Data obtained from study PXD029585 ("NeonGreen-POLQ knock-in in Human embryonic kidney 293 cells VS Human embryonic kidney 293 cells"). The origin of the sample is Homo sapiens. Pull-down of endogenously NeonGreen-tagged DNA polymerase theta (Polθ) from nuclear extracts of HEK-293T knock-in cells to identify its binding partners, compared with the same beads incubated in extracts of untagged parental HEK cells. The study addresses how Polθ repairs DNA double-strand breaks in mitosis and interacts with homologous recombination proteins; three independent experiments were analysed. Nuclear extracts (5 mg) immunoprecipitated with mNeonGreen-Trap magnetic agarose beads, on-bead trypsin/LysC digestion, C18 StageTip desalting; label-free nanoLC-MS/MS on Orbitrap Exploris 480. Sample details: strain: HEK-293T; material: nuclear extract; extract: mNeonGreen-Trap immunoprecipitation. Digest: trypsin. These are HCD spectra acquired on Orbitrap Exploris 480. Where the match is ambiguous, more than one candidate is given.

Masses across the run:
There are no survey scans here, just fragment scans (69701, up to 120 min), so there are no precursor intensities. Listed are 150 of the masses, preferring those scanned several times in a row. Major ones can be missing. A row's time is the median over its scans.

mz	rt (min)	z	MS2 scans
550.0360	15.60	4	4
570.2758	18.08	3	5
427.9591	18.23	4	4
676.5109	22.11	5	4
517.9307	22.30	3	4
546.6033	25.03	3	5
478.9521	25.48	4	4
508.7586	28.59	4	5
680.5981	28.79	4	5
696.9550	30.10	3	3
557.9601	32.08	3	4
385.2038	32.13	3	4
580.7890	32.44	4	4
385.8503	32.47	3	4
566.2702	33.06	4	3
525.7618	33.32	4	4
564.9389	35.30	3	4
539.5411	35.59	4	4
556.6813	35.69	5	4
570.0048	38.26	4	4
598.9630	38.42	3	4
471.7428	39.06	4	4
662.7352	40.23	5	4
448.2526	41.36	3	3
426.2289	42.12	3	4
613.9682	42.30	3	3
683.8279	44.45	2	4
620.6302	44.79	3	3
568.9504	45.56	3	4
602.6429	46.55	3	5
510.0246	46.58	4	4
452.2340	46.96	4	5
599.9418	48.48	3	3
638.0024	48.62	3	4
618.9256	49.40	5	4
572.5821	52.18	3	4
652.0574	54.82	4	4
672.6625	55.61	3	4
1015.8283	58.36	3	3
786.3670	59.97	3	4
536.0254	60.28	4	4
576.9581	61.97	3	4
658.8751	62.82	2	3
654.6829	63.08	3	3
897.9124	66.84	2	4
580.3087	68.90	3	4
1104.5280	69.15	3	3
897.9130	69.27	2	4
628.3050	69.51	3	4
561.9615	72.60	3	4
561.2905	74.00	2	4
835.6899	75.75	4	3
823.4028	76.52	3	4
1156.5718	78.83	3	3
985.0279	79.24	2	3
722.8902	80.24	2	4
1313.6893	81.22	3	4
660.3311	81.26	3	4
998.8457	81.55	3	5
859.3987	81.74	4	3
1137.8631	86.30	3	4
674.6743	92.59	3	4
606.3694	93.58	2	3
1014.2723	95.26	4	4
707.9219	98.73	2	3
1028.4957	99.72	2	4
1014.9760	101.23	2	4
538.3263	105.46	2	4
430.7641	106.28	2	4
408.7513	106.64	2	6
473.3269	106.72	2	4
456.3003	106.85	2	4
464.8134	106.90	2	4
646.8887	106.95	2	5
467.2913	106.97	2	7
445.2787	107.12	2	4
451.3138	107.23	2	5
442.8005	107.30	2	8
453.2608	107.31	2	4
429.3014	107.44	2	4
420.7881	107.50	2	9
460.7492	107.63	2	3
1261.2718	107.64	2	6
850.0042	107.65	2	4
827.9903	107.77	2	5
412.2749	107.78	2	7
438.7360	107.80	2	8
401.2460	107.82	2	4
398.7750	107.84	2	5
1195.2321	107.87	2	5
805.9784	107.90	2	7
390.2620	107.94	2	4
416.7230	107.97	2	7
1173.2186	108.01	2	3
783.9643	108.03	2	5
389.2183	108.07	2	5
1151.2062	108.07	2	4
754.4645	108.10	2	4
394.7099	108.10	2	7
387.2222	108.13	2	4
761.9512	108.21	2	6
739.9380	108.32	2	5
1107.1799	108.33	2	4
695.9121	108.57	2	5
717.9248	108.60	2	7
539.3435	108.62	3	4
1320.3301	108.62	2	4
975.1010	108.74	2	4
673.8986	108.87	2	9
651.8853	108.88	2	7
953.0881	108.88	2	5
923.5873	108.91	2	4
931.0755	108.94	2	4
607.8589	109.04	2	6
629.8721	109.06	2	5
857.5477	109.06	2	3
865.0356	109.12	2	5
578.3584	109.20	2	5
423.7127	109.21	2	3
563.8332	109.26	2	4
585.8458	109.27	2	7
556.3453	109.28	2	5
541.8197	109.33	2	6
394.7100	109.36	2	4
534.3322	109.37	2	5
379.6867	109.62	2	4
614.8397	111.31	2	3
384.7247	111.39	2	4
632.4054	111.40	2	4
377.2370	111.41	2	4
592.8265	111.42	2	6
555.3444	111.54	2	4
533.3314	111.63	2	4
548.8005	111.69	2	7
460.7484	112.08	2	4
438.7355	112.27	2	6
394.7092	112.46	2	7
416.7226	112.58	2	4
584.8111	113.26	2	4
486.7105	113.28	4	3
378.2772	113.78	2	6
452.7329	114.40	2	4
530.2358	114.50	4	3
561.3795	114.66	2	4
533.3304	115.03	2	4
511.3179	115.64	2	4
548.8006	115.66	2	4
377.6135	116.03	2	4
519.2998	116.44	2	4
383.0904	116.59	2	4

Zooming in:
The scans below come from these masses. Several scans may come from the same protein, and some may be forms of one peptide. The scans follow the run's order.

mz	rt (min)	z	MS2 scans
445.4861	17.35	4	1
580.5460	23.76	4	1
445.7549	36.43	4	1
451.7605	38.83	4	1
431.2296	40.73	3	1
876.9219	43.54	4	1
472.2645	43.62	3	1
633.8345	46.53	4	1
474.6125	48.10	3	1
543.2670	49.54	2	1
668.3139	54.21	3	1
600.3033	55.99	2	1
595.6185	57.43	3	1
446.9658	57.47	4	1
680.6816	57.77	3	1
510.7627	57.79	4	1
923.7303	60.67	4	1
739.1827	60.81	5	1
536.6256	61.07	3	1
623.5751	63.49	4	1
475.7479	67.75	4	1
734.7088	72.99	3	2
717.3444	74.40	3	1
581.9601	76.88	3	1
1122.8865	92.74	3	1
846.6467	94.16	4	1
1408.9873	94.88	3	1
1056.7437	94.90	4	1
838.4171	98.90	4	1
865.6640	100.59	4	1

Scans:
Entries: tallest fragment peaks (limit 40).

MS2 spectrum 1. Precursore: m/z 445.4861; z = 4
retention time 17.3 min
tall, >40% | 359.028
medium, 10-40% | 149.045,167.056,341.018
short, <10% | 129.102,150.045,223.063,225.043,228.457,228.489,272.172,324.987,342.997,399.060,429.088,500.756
Candidates: {"QLAVMVHPDKNHHPR": "low, 60%", "something else": "low, 40%"}
Matched peaks:
- y2, 272.172
- y8(2+), 500.756

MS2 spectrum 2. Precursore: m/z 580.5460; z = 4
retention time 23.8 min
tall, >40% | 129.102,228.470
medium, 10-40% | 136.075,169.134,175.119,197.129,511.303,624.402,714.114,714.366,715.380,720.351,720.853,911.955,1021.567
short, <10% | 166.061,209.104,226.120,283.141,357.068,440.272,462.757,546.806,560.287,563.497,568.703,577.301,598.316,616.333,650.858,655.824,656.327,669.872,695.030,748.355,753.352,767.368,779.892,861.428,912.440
Candidates: {"GDKPVTYEEAHAPHYIAHRK": "very high, 99%"}
Matched peaks:
- y3, 440.272
- y4, 511.303
- y5, 624.402
- y7(2+), 462.757
- y8, 1021.567
- y9(2+), 546.806
- y11(2+), 650.858
- y12(2+), 715.380
- y13(2+), 779.892
- y14(2+), 861.428
- y15(2+), 911.955
- b6, 598.316
- y1-18, 129.102
- b3-18, 283.141
- Y immonium, 136.075

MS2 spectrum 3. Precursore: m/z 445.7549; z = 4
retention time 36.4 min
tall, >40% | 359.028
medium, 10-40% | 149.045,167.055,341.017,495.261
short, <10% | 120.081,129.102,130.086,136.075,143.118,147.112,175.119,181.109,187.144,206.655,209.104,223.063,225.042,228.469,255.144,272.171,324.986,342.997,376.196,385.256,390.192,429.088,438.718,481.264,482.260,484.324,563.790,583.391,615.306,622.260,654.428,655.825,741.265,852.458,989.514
Candidates: {"HAEGRVEPIHAVVLPR": "very high, 99%"}
Matched peaks:
- y1, 175.119
- y2, 272.171
- y3, 385.256
- y4, 484.324
- y5, 583.391
- y6, 654.428
- b2, 209.104
- b7(2+), 390.192
- b8(2+), 438.718
- b9, 989.514
- b9(2+), 495.261
- b10(2+), 563.790
- b10(3+), 376.196
- y2-17, 255.144
- a2, 181.109

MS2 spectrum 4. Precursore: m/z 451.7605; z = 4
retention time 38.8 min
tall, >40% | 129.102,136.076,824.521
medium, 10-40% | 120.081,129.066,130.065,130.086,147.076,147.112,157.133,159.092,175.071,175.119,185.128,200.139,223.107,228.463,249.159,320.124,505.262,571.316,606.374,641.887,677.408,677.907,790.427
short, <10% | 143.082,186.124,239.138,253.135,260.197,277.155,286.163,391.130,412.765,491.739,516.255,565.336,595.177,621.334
Candidates: {"SSYIAASTAKPPKEILK": "high, 90%"}
Matched peaks:
- y1, 147.112
- y2, 260.197
- y7, 824.521
- y7(2+), 412.765
- y11(2+), 606.374
- y12(2+), 641.887
- y13(2+), 677.408
- b2, 175.071
- y1-18, 129.102
- y1-17, 130.086
- b3-18, 320.124
- a2, 147.076
- internal-AA, 143.082
- internal-IA-28, 157.133
- internal-IA, 185.128
- internal-AK, 200.139
- internal-YI-28, 249.159
- internal-YI, 277.155
- internal-PPKEI, 565.336
- Y immonium, 136.076
- y13(2+)+i, 677.907

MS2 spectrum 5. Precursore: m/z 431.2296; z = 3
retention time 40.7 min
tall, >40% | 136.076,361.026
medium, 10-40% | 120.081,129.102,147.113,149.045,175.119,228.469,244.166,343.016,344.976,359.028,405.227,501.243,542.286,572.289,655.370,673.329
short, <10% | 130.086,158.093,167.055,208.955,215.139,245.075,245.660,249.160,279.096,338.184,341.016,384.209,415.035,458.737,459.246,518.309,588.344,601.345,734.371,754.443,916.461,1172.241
Candidates: {"FRTITTAYYR": "high, 95%"}
Matched peaks:
- y1, 175.119
- y2, 338.184
- y3, 501.243
- y4, 572.289
- y5, 673.329
- b3, 405.227
- b4, 518.309
- y1-17, 158.093
- b5-18, 601.345
- F immonium, 120.081
- Y immonium, 136.076

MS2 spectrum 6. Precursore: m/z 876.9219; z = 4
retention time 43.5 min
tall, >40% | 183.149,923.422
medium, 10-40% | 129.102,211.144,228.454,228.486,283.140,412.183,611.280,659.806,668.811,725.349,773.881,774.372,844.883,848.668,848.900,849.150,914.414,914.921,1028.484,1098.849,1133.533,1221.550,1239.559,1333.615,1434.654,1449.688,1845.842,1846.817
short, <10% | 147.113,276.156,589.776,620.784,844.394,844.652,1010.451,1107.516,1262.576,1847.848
Candidates: {"LPPGEREPSQEAGTPLPGQETAEEENVEKEEK": "high, 90%"}
Matched peaks:
- y1, 147.113
- y2, 276.156
- y9, 1133.533
- y10, 1262.576
- y11, 1333.615
- y12, 1434.654
- y16, 1845.842
- y16(2+), 923.422
- y18(2+), 1028.484
- y20(2+), 1107.516
- y30(3+), 1098.849
- b2, 211.144
- b14, 1449.688
- b14(2+), 725.349
- b15(2+), 773.881
- y1-18, 129.102
- y16-18(2+), 914.414
- y16-17(2+), 914.921
- a2, 183.149
- internal-PGQ, 283.140
- internal-PGQE, 412.183

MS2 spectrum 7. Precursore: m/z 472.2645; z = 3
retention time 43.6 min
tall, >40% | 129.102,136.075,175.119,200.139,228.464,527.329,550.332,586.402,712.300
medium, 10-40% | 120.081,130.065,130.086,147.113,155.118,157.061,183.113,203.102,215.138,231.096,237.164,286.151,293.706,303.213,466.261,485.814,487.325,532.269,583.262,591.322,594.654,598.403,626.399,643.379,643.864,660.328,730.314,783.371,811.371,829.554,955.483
Candidates: {"EWEREVLGIKR": "very high, 99%"}
Matched peaks:
- y1, 175.119
- y2, 303.213
- y4(2+), 237.164
- y5, 586.402
- y5(2+), 293.706
- y8(2+), 485.814
- y9(2+), 550.332
- y10(2+), 643.379
- b5, 730.314
- y3-17(2+), 200.139
- b4-18, 583.262
- b5-18, 712.300
- b6-18, 811.371
- prec-18(3+), 466.261
- internal-ER, 286.151

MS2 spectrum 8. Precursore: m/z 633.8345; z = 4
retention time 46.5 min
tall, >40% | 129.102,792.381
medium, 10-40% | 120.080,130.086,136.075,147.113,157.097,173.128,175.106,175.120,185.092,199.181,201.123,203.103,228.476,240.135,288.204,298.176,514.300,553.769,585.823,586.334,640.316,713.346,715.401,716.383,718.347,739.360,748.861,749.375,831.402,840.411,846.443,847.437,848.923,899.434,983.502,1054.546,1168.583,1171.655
Candidates: {"ILEKEFQQFKDQQNNKPEIR": "low, 60%", "something else": "low, 40%"}
Matched peaks:
- y1, 175.120
- y2, 288.204
- y4, 514.300
- b5-18(2+), 298.176
- a2, 199.181
- F immonium, 120.080

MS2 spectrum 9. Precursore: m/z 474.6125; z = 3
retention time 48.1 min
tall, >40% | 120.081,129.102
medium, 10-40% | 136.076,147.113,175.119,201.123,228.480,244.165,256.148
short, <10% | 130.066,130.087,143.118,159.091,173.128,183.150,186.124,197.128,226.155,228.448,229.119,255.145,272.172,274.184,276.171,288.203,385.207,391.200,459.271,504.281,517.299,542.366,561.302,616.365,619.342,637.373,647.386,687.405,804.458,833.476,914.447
Candidates: {"FKDLIGKEFVPK at M+1": "very high, 99%"}
Matched peaks:
- y1, 147.113
- y2, 244.165
- y5, 619.342
- y7, 804.458
- y8(2+), 459.271
- y11(2+), 637.373
- b2, 276.171
- b3, 391.200
- b4, 504.281
- y1-18, 129.102
- y1-17, 130.087
- y2-18, 226.155
- F immonium, 120.081

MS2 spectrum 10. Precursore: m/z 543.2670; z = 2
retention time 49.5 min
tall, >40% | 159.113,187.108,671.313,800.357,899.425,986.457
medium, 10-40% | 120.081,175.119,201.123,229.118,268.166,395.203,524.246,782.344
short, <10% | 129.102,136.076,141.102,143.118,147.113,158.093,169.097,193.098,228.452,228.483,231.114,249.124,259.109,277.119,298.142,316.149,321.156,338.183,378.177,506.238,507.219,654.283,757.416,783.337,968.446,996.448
Candidates: {"VSVEFEGYR": "very high, 99%"}
Matched peaks:
- y1, 175.119
- y2, 338.183
- y3, 395.203
- y4, 524.246
- y5, 671.313
- y6, 800.357
- y7, 899.425
- y8, 986.457
- b2, 187.108
- y1-17, 158.093
- y2-17, 321.156
- y3-17, 378.177
- y4-18, 506.238
- y4-17, 507.219
- y5-17, 654.283
- y6-18, 782.344
- y6-17, 783.337
- y8-18, 968.446
- b2-18, 169.097
- b3-18, 268.166
- a2, 159.113
- internal-VE-28, 201.123
- internal-VE, 229.118
- internal-EF-28, 249.124
- internal-EF-18, 259.109
- internal-EF, 277.119
- internal-SVE-18, 298.142
- internal-SVE, 316.149
- F immonium, 120.081
- Y immonium, 136.076

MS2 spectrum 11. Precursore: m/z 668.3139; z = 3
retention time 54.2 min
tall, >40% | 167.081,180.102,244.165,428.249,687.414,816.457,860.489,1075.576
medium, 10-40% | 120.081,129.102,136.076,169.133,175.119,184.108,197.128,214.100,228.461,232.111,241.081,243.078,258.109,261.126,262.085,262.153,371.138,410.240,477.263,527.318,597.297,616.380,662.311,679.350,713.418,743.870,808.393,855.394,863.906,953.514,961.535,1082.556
Candidates: {"QMQEEFQEHEAQLLSR": "very high, 99%"}
Matched peaks:
- y1, 175.119
- y2, 262.153
- y5, 616.380
- y6, 687.414
- y7, 816.457
- y8, 953.514
- y8(2+), 477.263
- y9, 1082.556
- y11(2+), 679.350
- y12(2+), 743.870
- y13(2+), 808.393
- y10-17(2+), 597.297
- y14-17(2+), 863.906
- b2-17, 243.078
- b3-17, 371.138
- a2, 232.111
- prec-18(3+), 662.311
- F immonium, 120.081
Likely also present: IM[Oxidation]NTFSVVPSPK (2+), giving y2 244.165, b2 261.126, y4 428.249, y5 527.318, y7 713.418, y8 860.489, y9 961.535, y10 1075.576

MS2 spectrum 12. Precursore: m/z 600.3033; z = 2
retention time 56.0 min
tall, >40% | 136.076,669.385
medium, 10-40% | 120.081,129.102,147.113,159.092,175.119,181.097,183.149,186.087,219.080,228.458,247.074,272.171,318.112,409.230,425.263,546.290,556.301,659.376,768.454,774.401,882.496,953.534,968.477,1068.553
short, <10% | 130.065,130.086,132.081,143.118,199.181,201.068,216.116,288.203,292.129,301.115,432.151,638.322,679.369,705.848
Candidates: {"MDANVLMHLR": "very high, 99%"}
Matched peaks:
- y1, 175.119
- y2, 288.203
- y3, 425.263
- y4, 556.301
- y5, 669.385
- y6, 768.454
- y7, 882.496
- y8, 953.534
- y9, 1068.553
- b2, 247.074
- b3, 318.112
- b4, 432.151
- a2, 219.080
- internal-AN, 186.087
- internal-DAN, 301.115

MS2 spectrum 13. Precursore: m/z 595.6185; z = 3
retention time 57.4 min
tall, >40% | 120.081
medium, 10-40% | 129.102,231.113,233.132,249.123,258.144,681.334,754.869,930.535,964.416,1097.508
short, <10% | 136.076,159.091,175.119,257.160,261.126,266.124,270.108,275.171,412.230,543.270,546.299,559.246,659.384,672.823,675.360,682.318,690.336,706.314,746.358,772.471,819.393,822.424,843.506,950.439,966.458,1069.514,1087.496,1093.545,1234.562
Candidates: {"EFFSERADLFMHQK": "high, 90%"}
Matched peaks:
- y2, 275.171
- y3, 412.230
- y4, 543.270
- y5, 690.336
- y11(2+), 681.334
- y12(2+), 754.869
- y1-18, 129.102
- y2-18, 257.160
- y2-17, 258.144
- y11-17(2+), 672.823
- y12-17(2+), 746.358
- y13-18(2+), 819.393
- b8-18, 964.416
- a2, 249.123
- internal-HQ, 266.124
- F immonium, 120.081
Likely also present: M[Oxidation]LSALLTGVNR (2+), giving y1 175.119, b2 261.126, y5 546.299, y6 659.384, y7 772.471, y8 843.506, y9 930.535

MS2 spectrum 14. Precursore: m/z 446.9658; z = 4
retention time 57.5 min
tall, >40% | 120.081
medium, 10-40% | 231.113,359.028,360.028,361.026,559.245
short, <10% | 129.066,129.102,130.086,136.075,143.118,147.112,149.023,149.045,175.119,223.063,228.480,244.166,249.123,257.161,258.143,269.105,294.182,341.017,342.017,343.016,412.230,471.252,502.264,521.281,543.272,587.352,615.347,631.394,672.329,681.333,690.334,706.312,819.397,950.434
The same neutral mass as scan 13, in a different charge state and at about the same time. Shared peaks include that scan's y3, y4, y5 and y11(2+).
Candidates: {"EFFSERADLFMHQK": "high, 90%"}
Matched peaks:
- y1, 147.112
- y3, 412.230
- y4, 543.272
- y5, 690.334
- y11(2+), 681.333
- y1-18, 129.102
- y1-17, 130.086
- y2-18, 257.161
- y2-17, 258.143
- y11-18(2+), 672.329
- y13-18(2+), 819.397
- a2, 249.123
- internal-MH, 269.105
- F immonium, 120.081

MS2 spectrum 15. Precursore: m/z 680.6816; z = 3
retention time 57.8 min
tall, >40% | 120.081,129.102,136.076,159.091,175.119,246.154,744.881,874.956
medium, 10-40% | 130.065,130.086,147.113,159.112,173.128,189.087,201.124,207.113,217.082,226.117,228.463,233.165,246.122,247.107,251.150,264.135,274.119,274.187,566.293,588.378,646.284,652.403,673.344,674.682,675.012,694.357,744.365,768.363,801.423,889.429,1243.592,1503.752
Candidates: {"QYFITAGLRDTHIYDAR": "high, 90%"}
Matched peaks:
- y1, 175.119
- y2, 246.154
- y12(2+), 694.357
- y13(2+), 744.881
- y14(2+), 801.423
- y15(2+), 874.956
- b2-18, 274.119
- b15-17(2+), 889.429
- a2, 264.135
- prec-18(3+), 674.682
- prec-17(3+), 675.012
- internal-DT-28, 189.087
- internal-DT, 217.082
- internal-HI, 251.150
- F immonium, 120.081
- Y immonium, 136.076

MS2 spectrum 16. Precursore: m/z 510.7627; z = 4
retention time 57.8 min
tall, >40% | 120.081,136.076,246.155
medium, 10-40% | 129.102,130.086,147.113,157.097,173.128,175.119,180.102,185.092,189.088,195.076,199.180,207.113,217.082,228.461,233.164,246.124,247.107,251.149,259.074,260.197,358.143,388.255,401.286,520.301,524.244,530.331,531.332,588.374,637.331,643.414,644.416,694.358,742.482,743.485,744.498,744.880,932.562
Same neutral mass as scan 15, at another charge and at about the same time. The peaks in common include that scan's y1, y2, y12(2+) and y13(2+).
Candidates: {"QYFITAGLRDTHIYDAR": "high, 90%"}
Matched peaks:
- y1, 175.119
- y2, 246.155
- y4, 524.244
- y5, 637.331
- y12(2+), 694.358
- y13(2+), 744.880
- F immonium, 120.081
- Y immonium, 136.076

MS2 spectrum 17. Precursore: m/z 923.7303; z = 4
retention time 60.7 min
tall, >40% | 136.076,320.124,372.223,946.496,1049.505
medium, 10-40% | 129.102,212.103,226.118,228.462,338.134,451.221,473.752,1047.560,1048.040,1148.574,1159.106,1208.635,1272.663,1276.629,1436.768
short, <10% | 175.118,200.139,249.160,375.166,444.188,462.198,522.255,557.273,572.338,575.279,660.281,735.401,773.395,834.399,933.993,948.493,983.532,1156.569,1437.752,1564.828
Candidates: {"SSYIAASTAKPPKEILKEADTDVQVCPNYSIPQK": "high, 90%"}
Matched peaks:
- y3, 372.223
- y5, 572.338
- y6, 735.401
- y8, 946.496
- y8(2+), 473.752
- y9, 1049.505
- y10, 1148.574
- y11, 1276.629
- b3, 338.134
- b4, 451.221
- b5, 522.255
- b22(2+), 1159.106
- b23(2+), 1208.635
- b24(2+), 1272.663
- b27(3+), 948.493
- y1-18, 129.102
- b3-18, 320.124
- b6-18, 575.279
- b9-18, 834.399
- internal-AK, 200.139
- internal-PN, 212.103
- internal-PQ, 226.118
- internal-PNY, 375.166
- internal-PNYS, 462.198
- Y immonium, 136.076

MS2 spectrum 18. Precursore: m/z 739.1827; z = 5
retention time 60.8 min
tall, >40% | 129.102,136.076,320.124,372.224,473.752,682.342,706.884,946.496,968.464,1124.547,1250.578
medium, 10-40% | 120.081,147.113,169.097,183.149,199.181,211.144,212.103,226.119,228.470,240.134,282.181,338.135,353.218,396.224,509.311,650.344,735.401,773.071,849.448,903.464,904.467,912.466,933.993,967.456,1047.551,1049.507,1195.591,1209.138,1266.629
Same neutral mass as scan 17, in a different charge state and at about the same time. The peaks in common include scan 17's b3, y3, y6, y8, y8(2+) and y9.
Candidates: {"SSYIAASTAKPPKEILKEADTDVQVCPNYSIPQK": "high, 90%"}
Matched peaks:
- y1, 147.113
- y3, 372.224
- y6, 735.401
- y7, 849.448
- y8, 946.496
- y8(2+), 473.752
- y9, 1049.507
- y21(2+), 1195.591
- b3, 338.135
- b22(3+), 773.071
- y1-18, 129.102
- b3-18, 320.124
- Y immonium, 136.076

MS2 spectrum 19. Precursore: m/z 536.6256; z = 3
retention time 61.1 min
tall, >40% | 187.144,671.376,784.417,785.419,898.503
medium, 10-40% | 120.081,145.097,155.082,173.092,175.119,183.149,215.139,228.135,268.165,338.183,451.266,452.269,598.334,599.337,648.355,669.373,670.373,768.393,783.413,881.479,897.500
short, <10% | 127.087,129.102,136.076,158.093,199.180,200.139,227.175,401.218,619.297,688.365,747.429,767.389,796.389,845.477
Candidates: {"GKETLQGFVTDITAK": "low, 60%", "something else": "low, 40%"}
Matched peaks:
- y6, 648.355
- y7, 747.429
- y1-18, 129.102
- y2-18, 200.139
- F immonium, 120.081

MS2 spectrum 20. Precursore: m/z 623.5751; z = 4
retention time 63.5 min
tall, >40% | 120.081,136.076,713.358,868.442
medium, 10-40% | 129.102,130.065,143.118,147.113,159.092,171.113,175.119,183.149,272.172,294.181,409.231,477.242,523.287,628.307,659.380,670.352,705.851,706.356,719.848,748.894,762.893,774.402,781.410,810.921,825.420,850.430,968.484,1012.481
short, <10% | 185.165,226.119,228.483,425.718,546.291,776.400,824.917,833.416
Candidates: {"AVDKGQGAQRLEGDVVSGTESLFK": "high, 90%"}
Matched peaks:
- y1, 147.113
- y2, 294.181
- y7, 781.410
- y8, 868.442
- y15(3+), 546.291
- y22(3+), 774.402
- b2, 171.113
- b14(2+), 713.358
- b15(2+), 762.893
- y1-18, 129.102
- y8-18, 850.430
- y8-18(2+), 425.718
- a2, 143.118
- F immonium, 120.081

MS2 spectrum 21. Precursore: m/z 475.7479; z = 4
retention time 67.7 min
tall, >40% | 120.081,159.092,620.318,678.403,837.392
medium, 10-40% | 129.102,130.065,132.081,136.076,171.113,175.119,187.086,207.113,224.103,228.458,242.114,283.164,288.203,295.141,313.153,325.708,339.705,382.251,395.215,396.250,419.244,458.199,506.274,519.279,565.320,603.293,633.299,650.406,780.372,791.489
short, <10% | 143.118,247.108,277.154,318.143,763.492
Candidates: {"RTHLGLIMDGWNSMIR": "very high, 99%"}
Matched peaks:
- y1, 175.119
- y2, 288.203
- y3, 419.244
- y4, 506.274
- y5, 620.318
- b3, 395.215
- b5, 565.320
- b5(2+), 283.164
- b6, 678.403
- b6(2+), 339.705
- b7, 791.489
- b7(2+), 396.250
- b9(2+), 519.279
- y5-17, 603.293
- a6, 650.406
- a7, 763.492
- internal-LG-28, 143.118
- internal-LG, 171.113
- W immonium, 159.092

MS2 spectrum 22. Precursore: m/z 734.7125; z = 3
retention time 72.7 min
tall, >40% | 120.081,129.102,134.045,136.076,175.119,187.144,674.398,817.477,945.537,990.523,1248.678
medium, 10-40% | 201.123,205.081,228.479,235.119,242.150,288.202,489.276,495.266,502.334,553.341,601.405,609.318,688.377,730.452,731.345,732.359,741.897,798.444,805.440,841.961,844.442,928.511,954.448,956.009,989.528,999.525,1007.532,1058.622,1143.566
Candidates: {"RIYLQMTTLQPHLSLDSAD": "very high, 99%"}
Matched peaks:
- y1, 134.045
- y2, 205.081
- y9, 954.448
- b5, 674.398
- b6, 805.440
- b8, 1007.532
- b10, 1248.678
- b12(2+), 741.897
- b13(2+), 798.444
- b14(2+), 841.961
- b16(2+), 956.009
- b17(2+), 999.525
- b8-18, 989.528
- b8-18(2+), 495.266
- internal-LS, 201.123
- internal-PH, 235.119
- internal-LQ, 242.150
- Y immonium, 136.076
Likely also present: KAEDLSSLNGQLQSEVTLLR (3+), giving y1 175.119, y2 288.202, y4 502.334, y5 601.405, y7 817.477, b8 844.442, y8 945.537, y9 1058.622, b11 1143.566

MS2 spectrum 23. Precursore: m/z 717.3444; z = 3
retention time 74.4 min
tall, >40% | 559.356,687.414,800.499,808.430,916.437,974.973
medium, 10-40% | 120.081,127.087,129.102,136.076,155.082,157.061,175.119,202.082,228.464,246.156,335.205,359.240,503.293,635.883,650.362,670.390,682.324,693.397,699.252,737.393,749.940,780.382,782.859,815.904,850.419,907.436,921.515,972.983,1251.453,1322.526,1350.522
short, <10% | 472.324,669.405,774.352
Candidates: {"SNCM[Oxidation]D[Dehydrated]CLDRTNVIQSLLAR": "high, 85%", "something else": "very low, 15%"}
Matched peaks:
- y1, 175.119
- y2, 246.156
- y3, 359.240
- y4, 472.324
- y5, 559.356
- y6, 687.414
- y7, 800.499
- y11(2+), 635.883
- y12(2+), 693.397
- y13(2+), 749.940
- y17(2+), 974.973
- b2, 202.082
- b11, 1251.453
- b12, 1350.522
- y6-18, 669.405
- y6-17, 670.390
- y6-18(2+), 335.205
- a12, 1322.526

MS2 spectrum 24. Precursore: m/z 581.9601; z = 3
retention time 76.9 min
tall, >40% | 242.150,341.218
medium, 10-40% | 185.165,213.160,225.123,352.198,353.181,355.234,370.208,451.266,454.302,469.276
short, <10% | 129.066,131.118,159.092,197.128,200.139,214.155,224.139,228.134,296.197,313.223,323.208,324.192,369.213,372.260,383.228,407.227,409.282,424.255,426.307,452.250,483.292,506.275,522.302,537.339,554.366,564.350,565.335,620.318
Against scan 21, this peptide measures about 156.10 Da lighter. Shared peaks include that scan's y4 and y5. Moved by the same mass: scan 21's b6 to 522.302 (b5 here).
Candidates: {"THLGLIMDGWNSMIR": "high, 90%"}
Matched peaks:
- y4, 506.275
- y5, 620.318
- b3, 352.198
- b5, 522.302
- W immonium, 159.092

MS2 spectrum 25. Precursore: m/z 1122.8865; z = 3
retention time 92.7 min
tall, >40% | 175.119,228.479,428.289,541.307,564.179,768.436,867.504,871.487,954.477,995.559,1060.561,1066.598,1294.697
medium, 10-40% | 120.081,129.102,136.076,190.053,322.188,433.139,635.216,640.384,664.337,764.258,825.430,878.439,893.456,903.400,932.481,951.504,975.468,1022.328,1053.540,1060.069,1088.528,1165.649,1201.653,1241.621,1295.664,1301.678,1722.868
Candidates: {"[Acetyl]-M[Oxidation]ENMAEEELLPLEKEEVEVAQVQVPTPAR": "very high, 98%"}
Matched peaks:
- y1, 175.119
- y5, 541.307
- y6, 640.384
- y7, 768.436
- y8, 867.504
- y9, 995.559
- y10, 1066.598
- y12, 1294.697
- y19(2+), 1060.069
- b1, 190.053
- b3, 433.139
- b4, 564.179
- b5, 635.216
- b6, 764.258
- b8, 1022.328

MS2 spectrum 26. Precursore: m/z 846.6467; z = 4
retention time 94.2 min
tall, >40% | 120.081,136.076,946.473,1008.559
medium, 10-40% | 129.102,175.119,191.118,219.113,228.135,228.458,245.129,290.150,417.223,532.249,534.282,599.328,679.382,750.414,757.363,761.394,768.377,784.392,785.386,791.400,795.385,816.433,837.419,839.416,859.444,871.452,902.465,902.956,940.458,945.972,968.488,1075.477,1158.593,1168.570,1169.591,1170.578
Candidates: {"QLADLENLAFVTDGNFDSASSLNSDNLDAGNR": "low, 60%", "something else": "low, 40%"}
Matched peaks:
- y1, 175.119
- y4, 417.223
- y5, 532.249
- y10, 1075.477
- b7, 784.392
- F immonium, 120.081

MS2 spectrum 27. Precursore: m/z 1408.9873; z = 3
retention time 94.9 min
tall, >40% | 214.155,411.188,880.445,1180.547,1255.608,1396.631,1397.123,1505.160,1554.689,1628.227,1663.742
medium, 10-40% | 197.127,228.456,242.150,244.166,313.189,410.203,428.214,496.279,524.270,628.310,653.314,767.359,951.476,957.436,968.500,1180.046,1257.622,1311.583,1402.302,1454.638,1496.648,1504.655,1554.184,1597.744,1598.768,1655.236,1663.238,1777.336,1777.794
Candidates: {"QLADLENLAFVTDGNFDSASSLNSDN[Deamidated]LDAGNRQACPLCPK": "very low, 20%", "QLADLENLAFVTDGN[Deamidated]FDSASSLNSDNLDAGNRQACPLCPK": "very low, 15%", "QLADLENLAFVTDGNFDSASSLN[Deamidated]SDNLDAGNRQACPLCPK": "very low, 15%", "QLADLENLAFVTDGNFDSASSLNSDNLDAGNRQACPLCPK at M+1": "very low, 5%", "something else": "low, 45%"}
The 1 Da shift has two readings: isotope or deamidation.
Matched peaks (top candidate):
- y2, 244.166
- y12, 1257.622
- b2, 242.150
- b3, 313.189
- b4, 428.214
- b9, 968.500
- b4-18, 410.203
- b4-17, 411.188
- b5-17, 524.270
- b6-17, 653.314
- b7-17, 767.359
- b8-17, 880.445
- b9-17, 951.476
- a2, 214.155

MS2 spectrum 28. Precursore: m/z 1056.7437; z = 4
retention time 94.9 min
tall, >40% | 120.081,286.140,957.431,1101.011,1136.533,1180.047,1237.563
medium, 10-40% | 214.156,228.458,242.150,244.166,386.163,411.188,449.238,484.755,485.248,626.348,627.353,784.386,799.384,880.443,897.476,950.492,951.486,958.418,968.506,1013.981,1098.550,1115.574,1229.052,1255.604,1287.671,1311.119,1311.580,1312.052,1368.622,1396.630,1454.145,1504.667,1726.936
Candidates: {"QLADLENLAFVTDGNFDSASSLNSDNLDAGNRQACPLCPK": "low, 60%", "something else": "low, 40%"}
Matched peaks:
- y2, 244.166
- b2, 242.150
- b7, 784.386
- b8, 897.476
- b9, 968.506
- b10, 1115.574
- b4-17, 411.188
- b8-17, 880.443
- b9-18, 950.492
- b9-17, 951.486
- b10-17, 1098.550
- a2, 214.156
- F immonium, 120.081

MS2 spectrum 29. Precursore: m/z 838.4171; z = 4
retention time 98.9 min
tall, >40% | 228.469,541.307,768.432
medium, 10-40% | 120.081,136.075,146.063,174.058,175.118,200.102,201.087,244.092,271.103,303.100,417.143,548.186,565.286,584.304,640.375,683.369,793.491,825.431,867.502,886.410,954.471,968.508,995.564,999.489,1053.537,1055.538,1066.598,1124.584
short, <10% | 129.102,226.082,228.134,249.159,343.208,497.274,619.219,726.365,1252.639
Compared with scan 25, this peptide measures about 16.00 Da lighter. Shared peaks include that scan's y1, y5, y6, y7, y8, y9 and y10. Moved by the same mass: scan 25's b1 to 174.058, b3 to 417.143, b4 to 548.186, b5 to 619.219.
Candidates: {"[Acetyl]-MENMAEEELLPLEKEEVEVAQVQVPTPAR": "high, 90%"}
Matched peaks:
- y1, 175.118
- y3, 343.208
- y5, 541.307
- y6, 640.375
- y7, 768.432
- y8, 867.502
- y9, 995.564
- y10, 1066.598
- b1, 174.058
- b2, 303.100
- b3, 417.143
- b4, 548.186
- b5, 619.219
- a1, 146.063
- internal-AQ, 200.102
- internal-AE, 201.087
- internal-EN-18, 226.082
- internal-QV, 228.134
- internal-EN, 244.092
- internal-PLEKEE, 726.365

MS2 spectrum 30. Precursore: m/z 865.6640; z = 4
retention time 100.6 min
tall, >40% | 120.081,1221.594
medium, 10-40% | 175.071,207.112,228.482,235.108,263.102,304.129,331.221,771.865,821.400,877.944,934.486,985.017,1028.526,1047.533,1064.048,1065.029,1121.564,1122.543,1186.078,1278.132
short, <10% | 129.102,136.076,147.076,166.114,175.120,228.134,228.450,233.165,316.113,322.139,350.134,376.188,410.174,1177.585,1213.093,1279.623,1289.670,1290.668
Candidates: {"SSFSSFDFLAEDASTLIVGHWDGNMSLVDRR": "very high, 99%"}
Matched peaks:
- y1, 175.120
- y2, 331.221
- y2(2+), 166.114
- y9, 1047.533
- y13(2+), 771.865
- y14(2+), 821.400
- y15(2+), 877.944
- y16(2+), 934.486
- y17(2+), 985.017
- y18(2+), 1028.526
- y19(2+), 1064.048
- y20(2+), 1121.564
- y21(2+), 1186.078
- y22(2+), 1221.594
- y23(2+), 1278.132
- b2, 175.071
- b3, 322.139
- y22-17(2+), 1213.093
- b3-18, 304.129
- a2, 147.076
- internal-SF-28, 207.112
- internal-SF, 235.108
- internal-FD, 263.102
- internal-AED, 316.113
- internal-SFD, 350.134
- internal-DFL, 376.188
- internal-FDF, 410.174
- F immonium, 120.081

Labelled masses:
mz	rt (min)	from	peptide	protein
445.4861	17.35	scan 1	QLAVMVHPDKNHHPR (uncertain)	DNAJC14, if the peptide is right
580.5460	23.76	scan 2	GDKPVTYEEAHAPHYIAHRK	MRPS24
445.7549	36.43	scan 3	HAEGRVEPIHAVVLPR	ZGPAT
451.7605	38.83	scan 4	SSYIAASTAKPPKEILK	TRMT1L
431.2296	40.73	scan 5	FRTITTAYYR	RAB8A (or a close relative)
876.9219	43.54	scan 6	LPPGEREPSQEAGTPLPGQETAEEENVEKEEK	ZNF142
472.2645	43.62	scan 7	EWEREVLGIKR	SIN3A
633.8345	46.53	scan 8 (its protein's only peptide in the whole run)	ILEKEFQQFKDQQNNKPEIR (uncertain)	CEP120, if the peptide is right (rests on one peptide)
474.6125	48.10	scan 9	FKDLIGKEFVPK at M+1	MIOS
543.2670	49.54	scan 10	VSVEFEGYR	TRMT1L
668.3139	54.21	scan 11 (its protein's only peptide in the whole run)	QMQEEFQEHEAQLLSR	MUL1 (rests on one peptide)
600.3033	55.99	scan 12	MDANVLMHLR	TRMT1L
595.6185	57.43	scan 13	EFFSERADLFMHQK	ZNF664
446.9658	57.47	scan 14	EFFSERADLFMHQK	ZNF664
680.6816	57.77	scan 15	QYFITAGLRDTHIYDAR	WDR76
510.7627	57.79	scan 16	QYFITAGLRDTHIYDAR	WDR76
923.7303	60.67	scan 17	SSYIAASTAKPPKEILKEADTDVQVCPNYSIPQK	TRMT1L
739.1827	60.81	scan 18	SSYIAASTAKPPKEILKEADTDVQVCPNYSIPQK	TRMT1L
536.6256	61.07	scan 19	GKETLQGFVTDITAK (uncertain)	EME1, if the peptide is right
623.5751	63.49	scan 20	AVDKGQGAQRLEGDVVSGTESLFK	ZNF142
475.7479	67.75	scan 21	RTHLGLIMDGWNSMIR	SACM1L
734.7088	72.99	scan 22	RIYLQMTTLQPHLSLDSAD	EME1
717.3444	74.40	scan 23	SNCM[Oxidation]D[Dehydrated]CLDRTNVIQSLLAR	SACM1L
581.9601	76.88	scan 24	THLGLIMDGWNSMIR	SACM1L
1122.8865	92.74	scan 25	[Acetyl]-M[Oxidation]ENMAEEELLPLEKEEVEVAQVQVPTPAR	TRMT1L
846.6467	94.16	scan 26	QLADLENLAFVTDGNFDSASSLNSDNLDAGNR (uncertain)	TRMT1L, if the peptide is right
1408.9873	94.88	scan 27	QLADLENLAFVTDGNFDSASSLNSDN[Deamidated]LDAGNRQACPLCPK (only a guess)	TRMT1L, if the peptide is right
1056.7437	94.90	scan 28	QLADLENLAFVTDGNFDSASSLNSDNLDAGNRQACPLCPK (uncertain)	TRMT1L, if the peptide is right
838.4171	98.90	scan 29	[Acetyl]-MENMAEEELLPLEKEEVEVAQVQVPTPAR	TRMT1L
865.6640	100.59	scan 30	SSFSSFDFLAEDASTLIVGHWDGNMSLVDRR	WDR76

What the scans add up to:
- Scans 4, 10, 12, 17, 18, 25 and 29: 5 peptides of tRNA (guanine(27)-N(2))-dimethyltransferase (TRMT1L, Q7Z2T5). These scans cover residues 1-29, 148-156, 214-247 and 356-365 of its 733 residues. Scans 26, 27 and 28 may belong here too.
- Scans 6 and 20: 2 peptides of Zinc finger protein 142 (ZNF142, P52746). These scans cover residues 97-128 and 138-161 of its 1687 residues.
- Scans 15, 16 and 30: 2 peptides of WD repeat-containing protein 76 (WDR76, Q9H967). These scans cover residues 404-434 and 462-478 of its 626 residues.
- Scans 21, 23 and 24: 3 peptides of Phosphatidylinositol-3-phosphatase SAC1 (SACM1L, Q9NTJ5). These scans cover residues 387-405 and 465-480 of its 587 residues.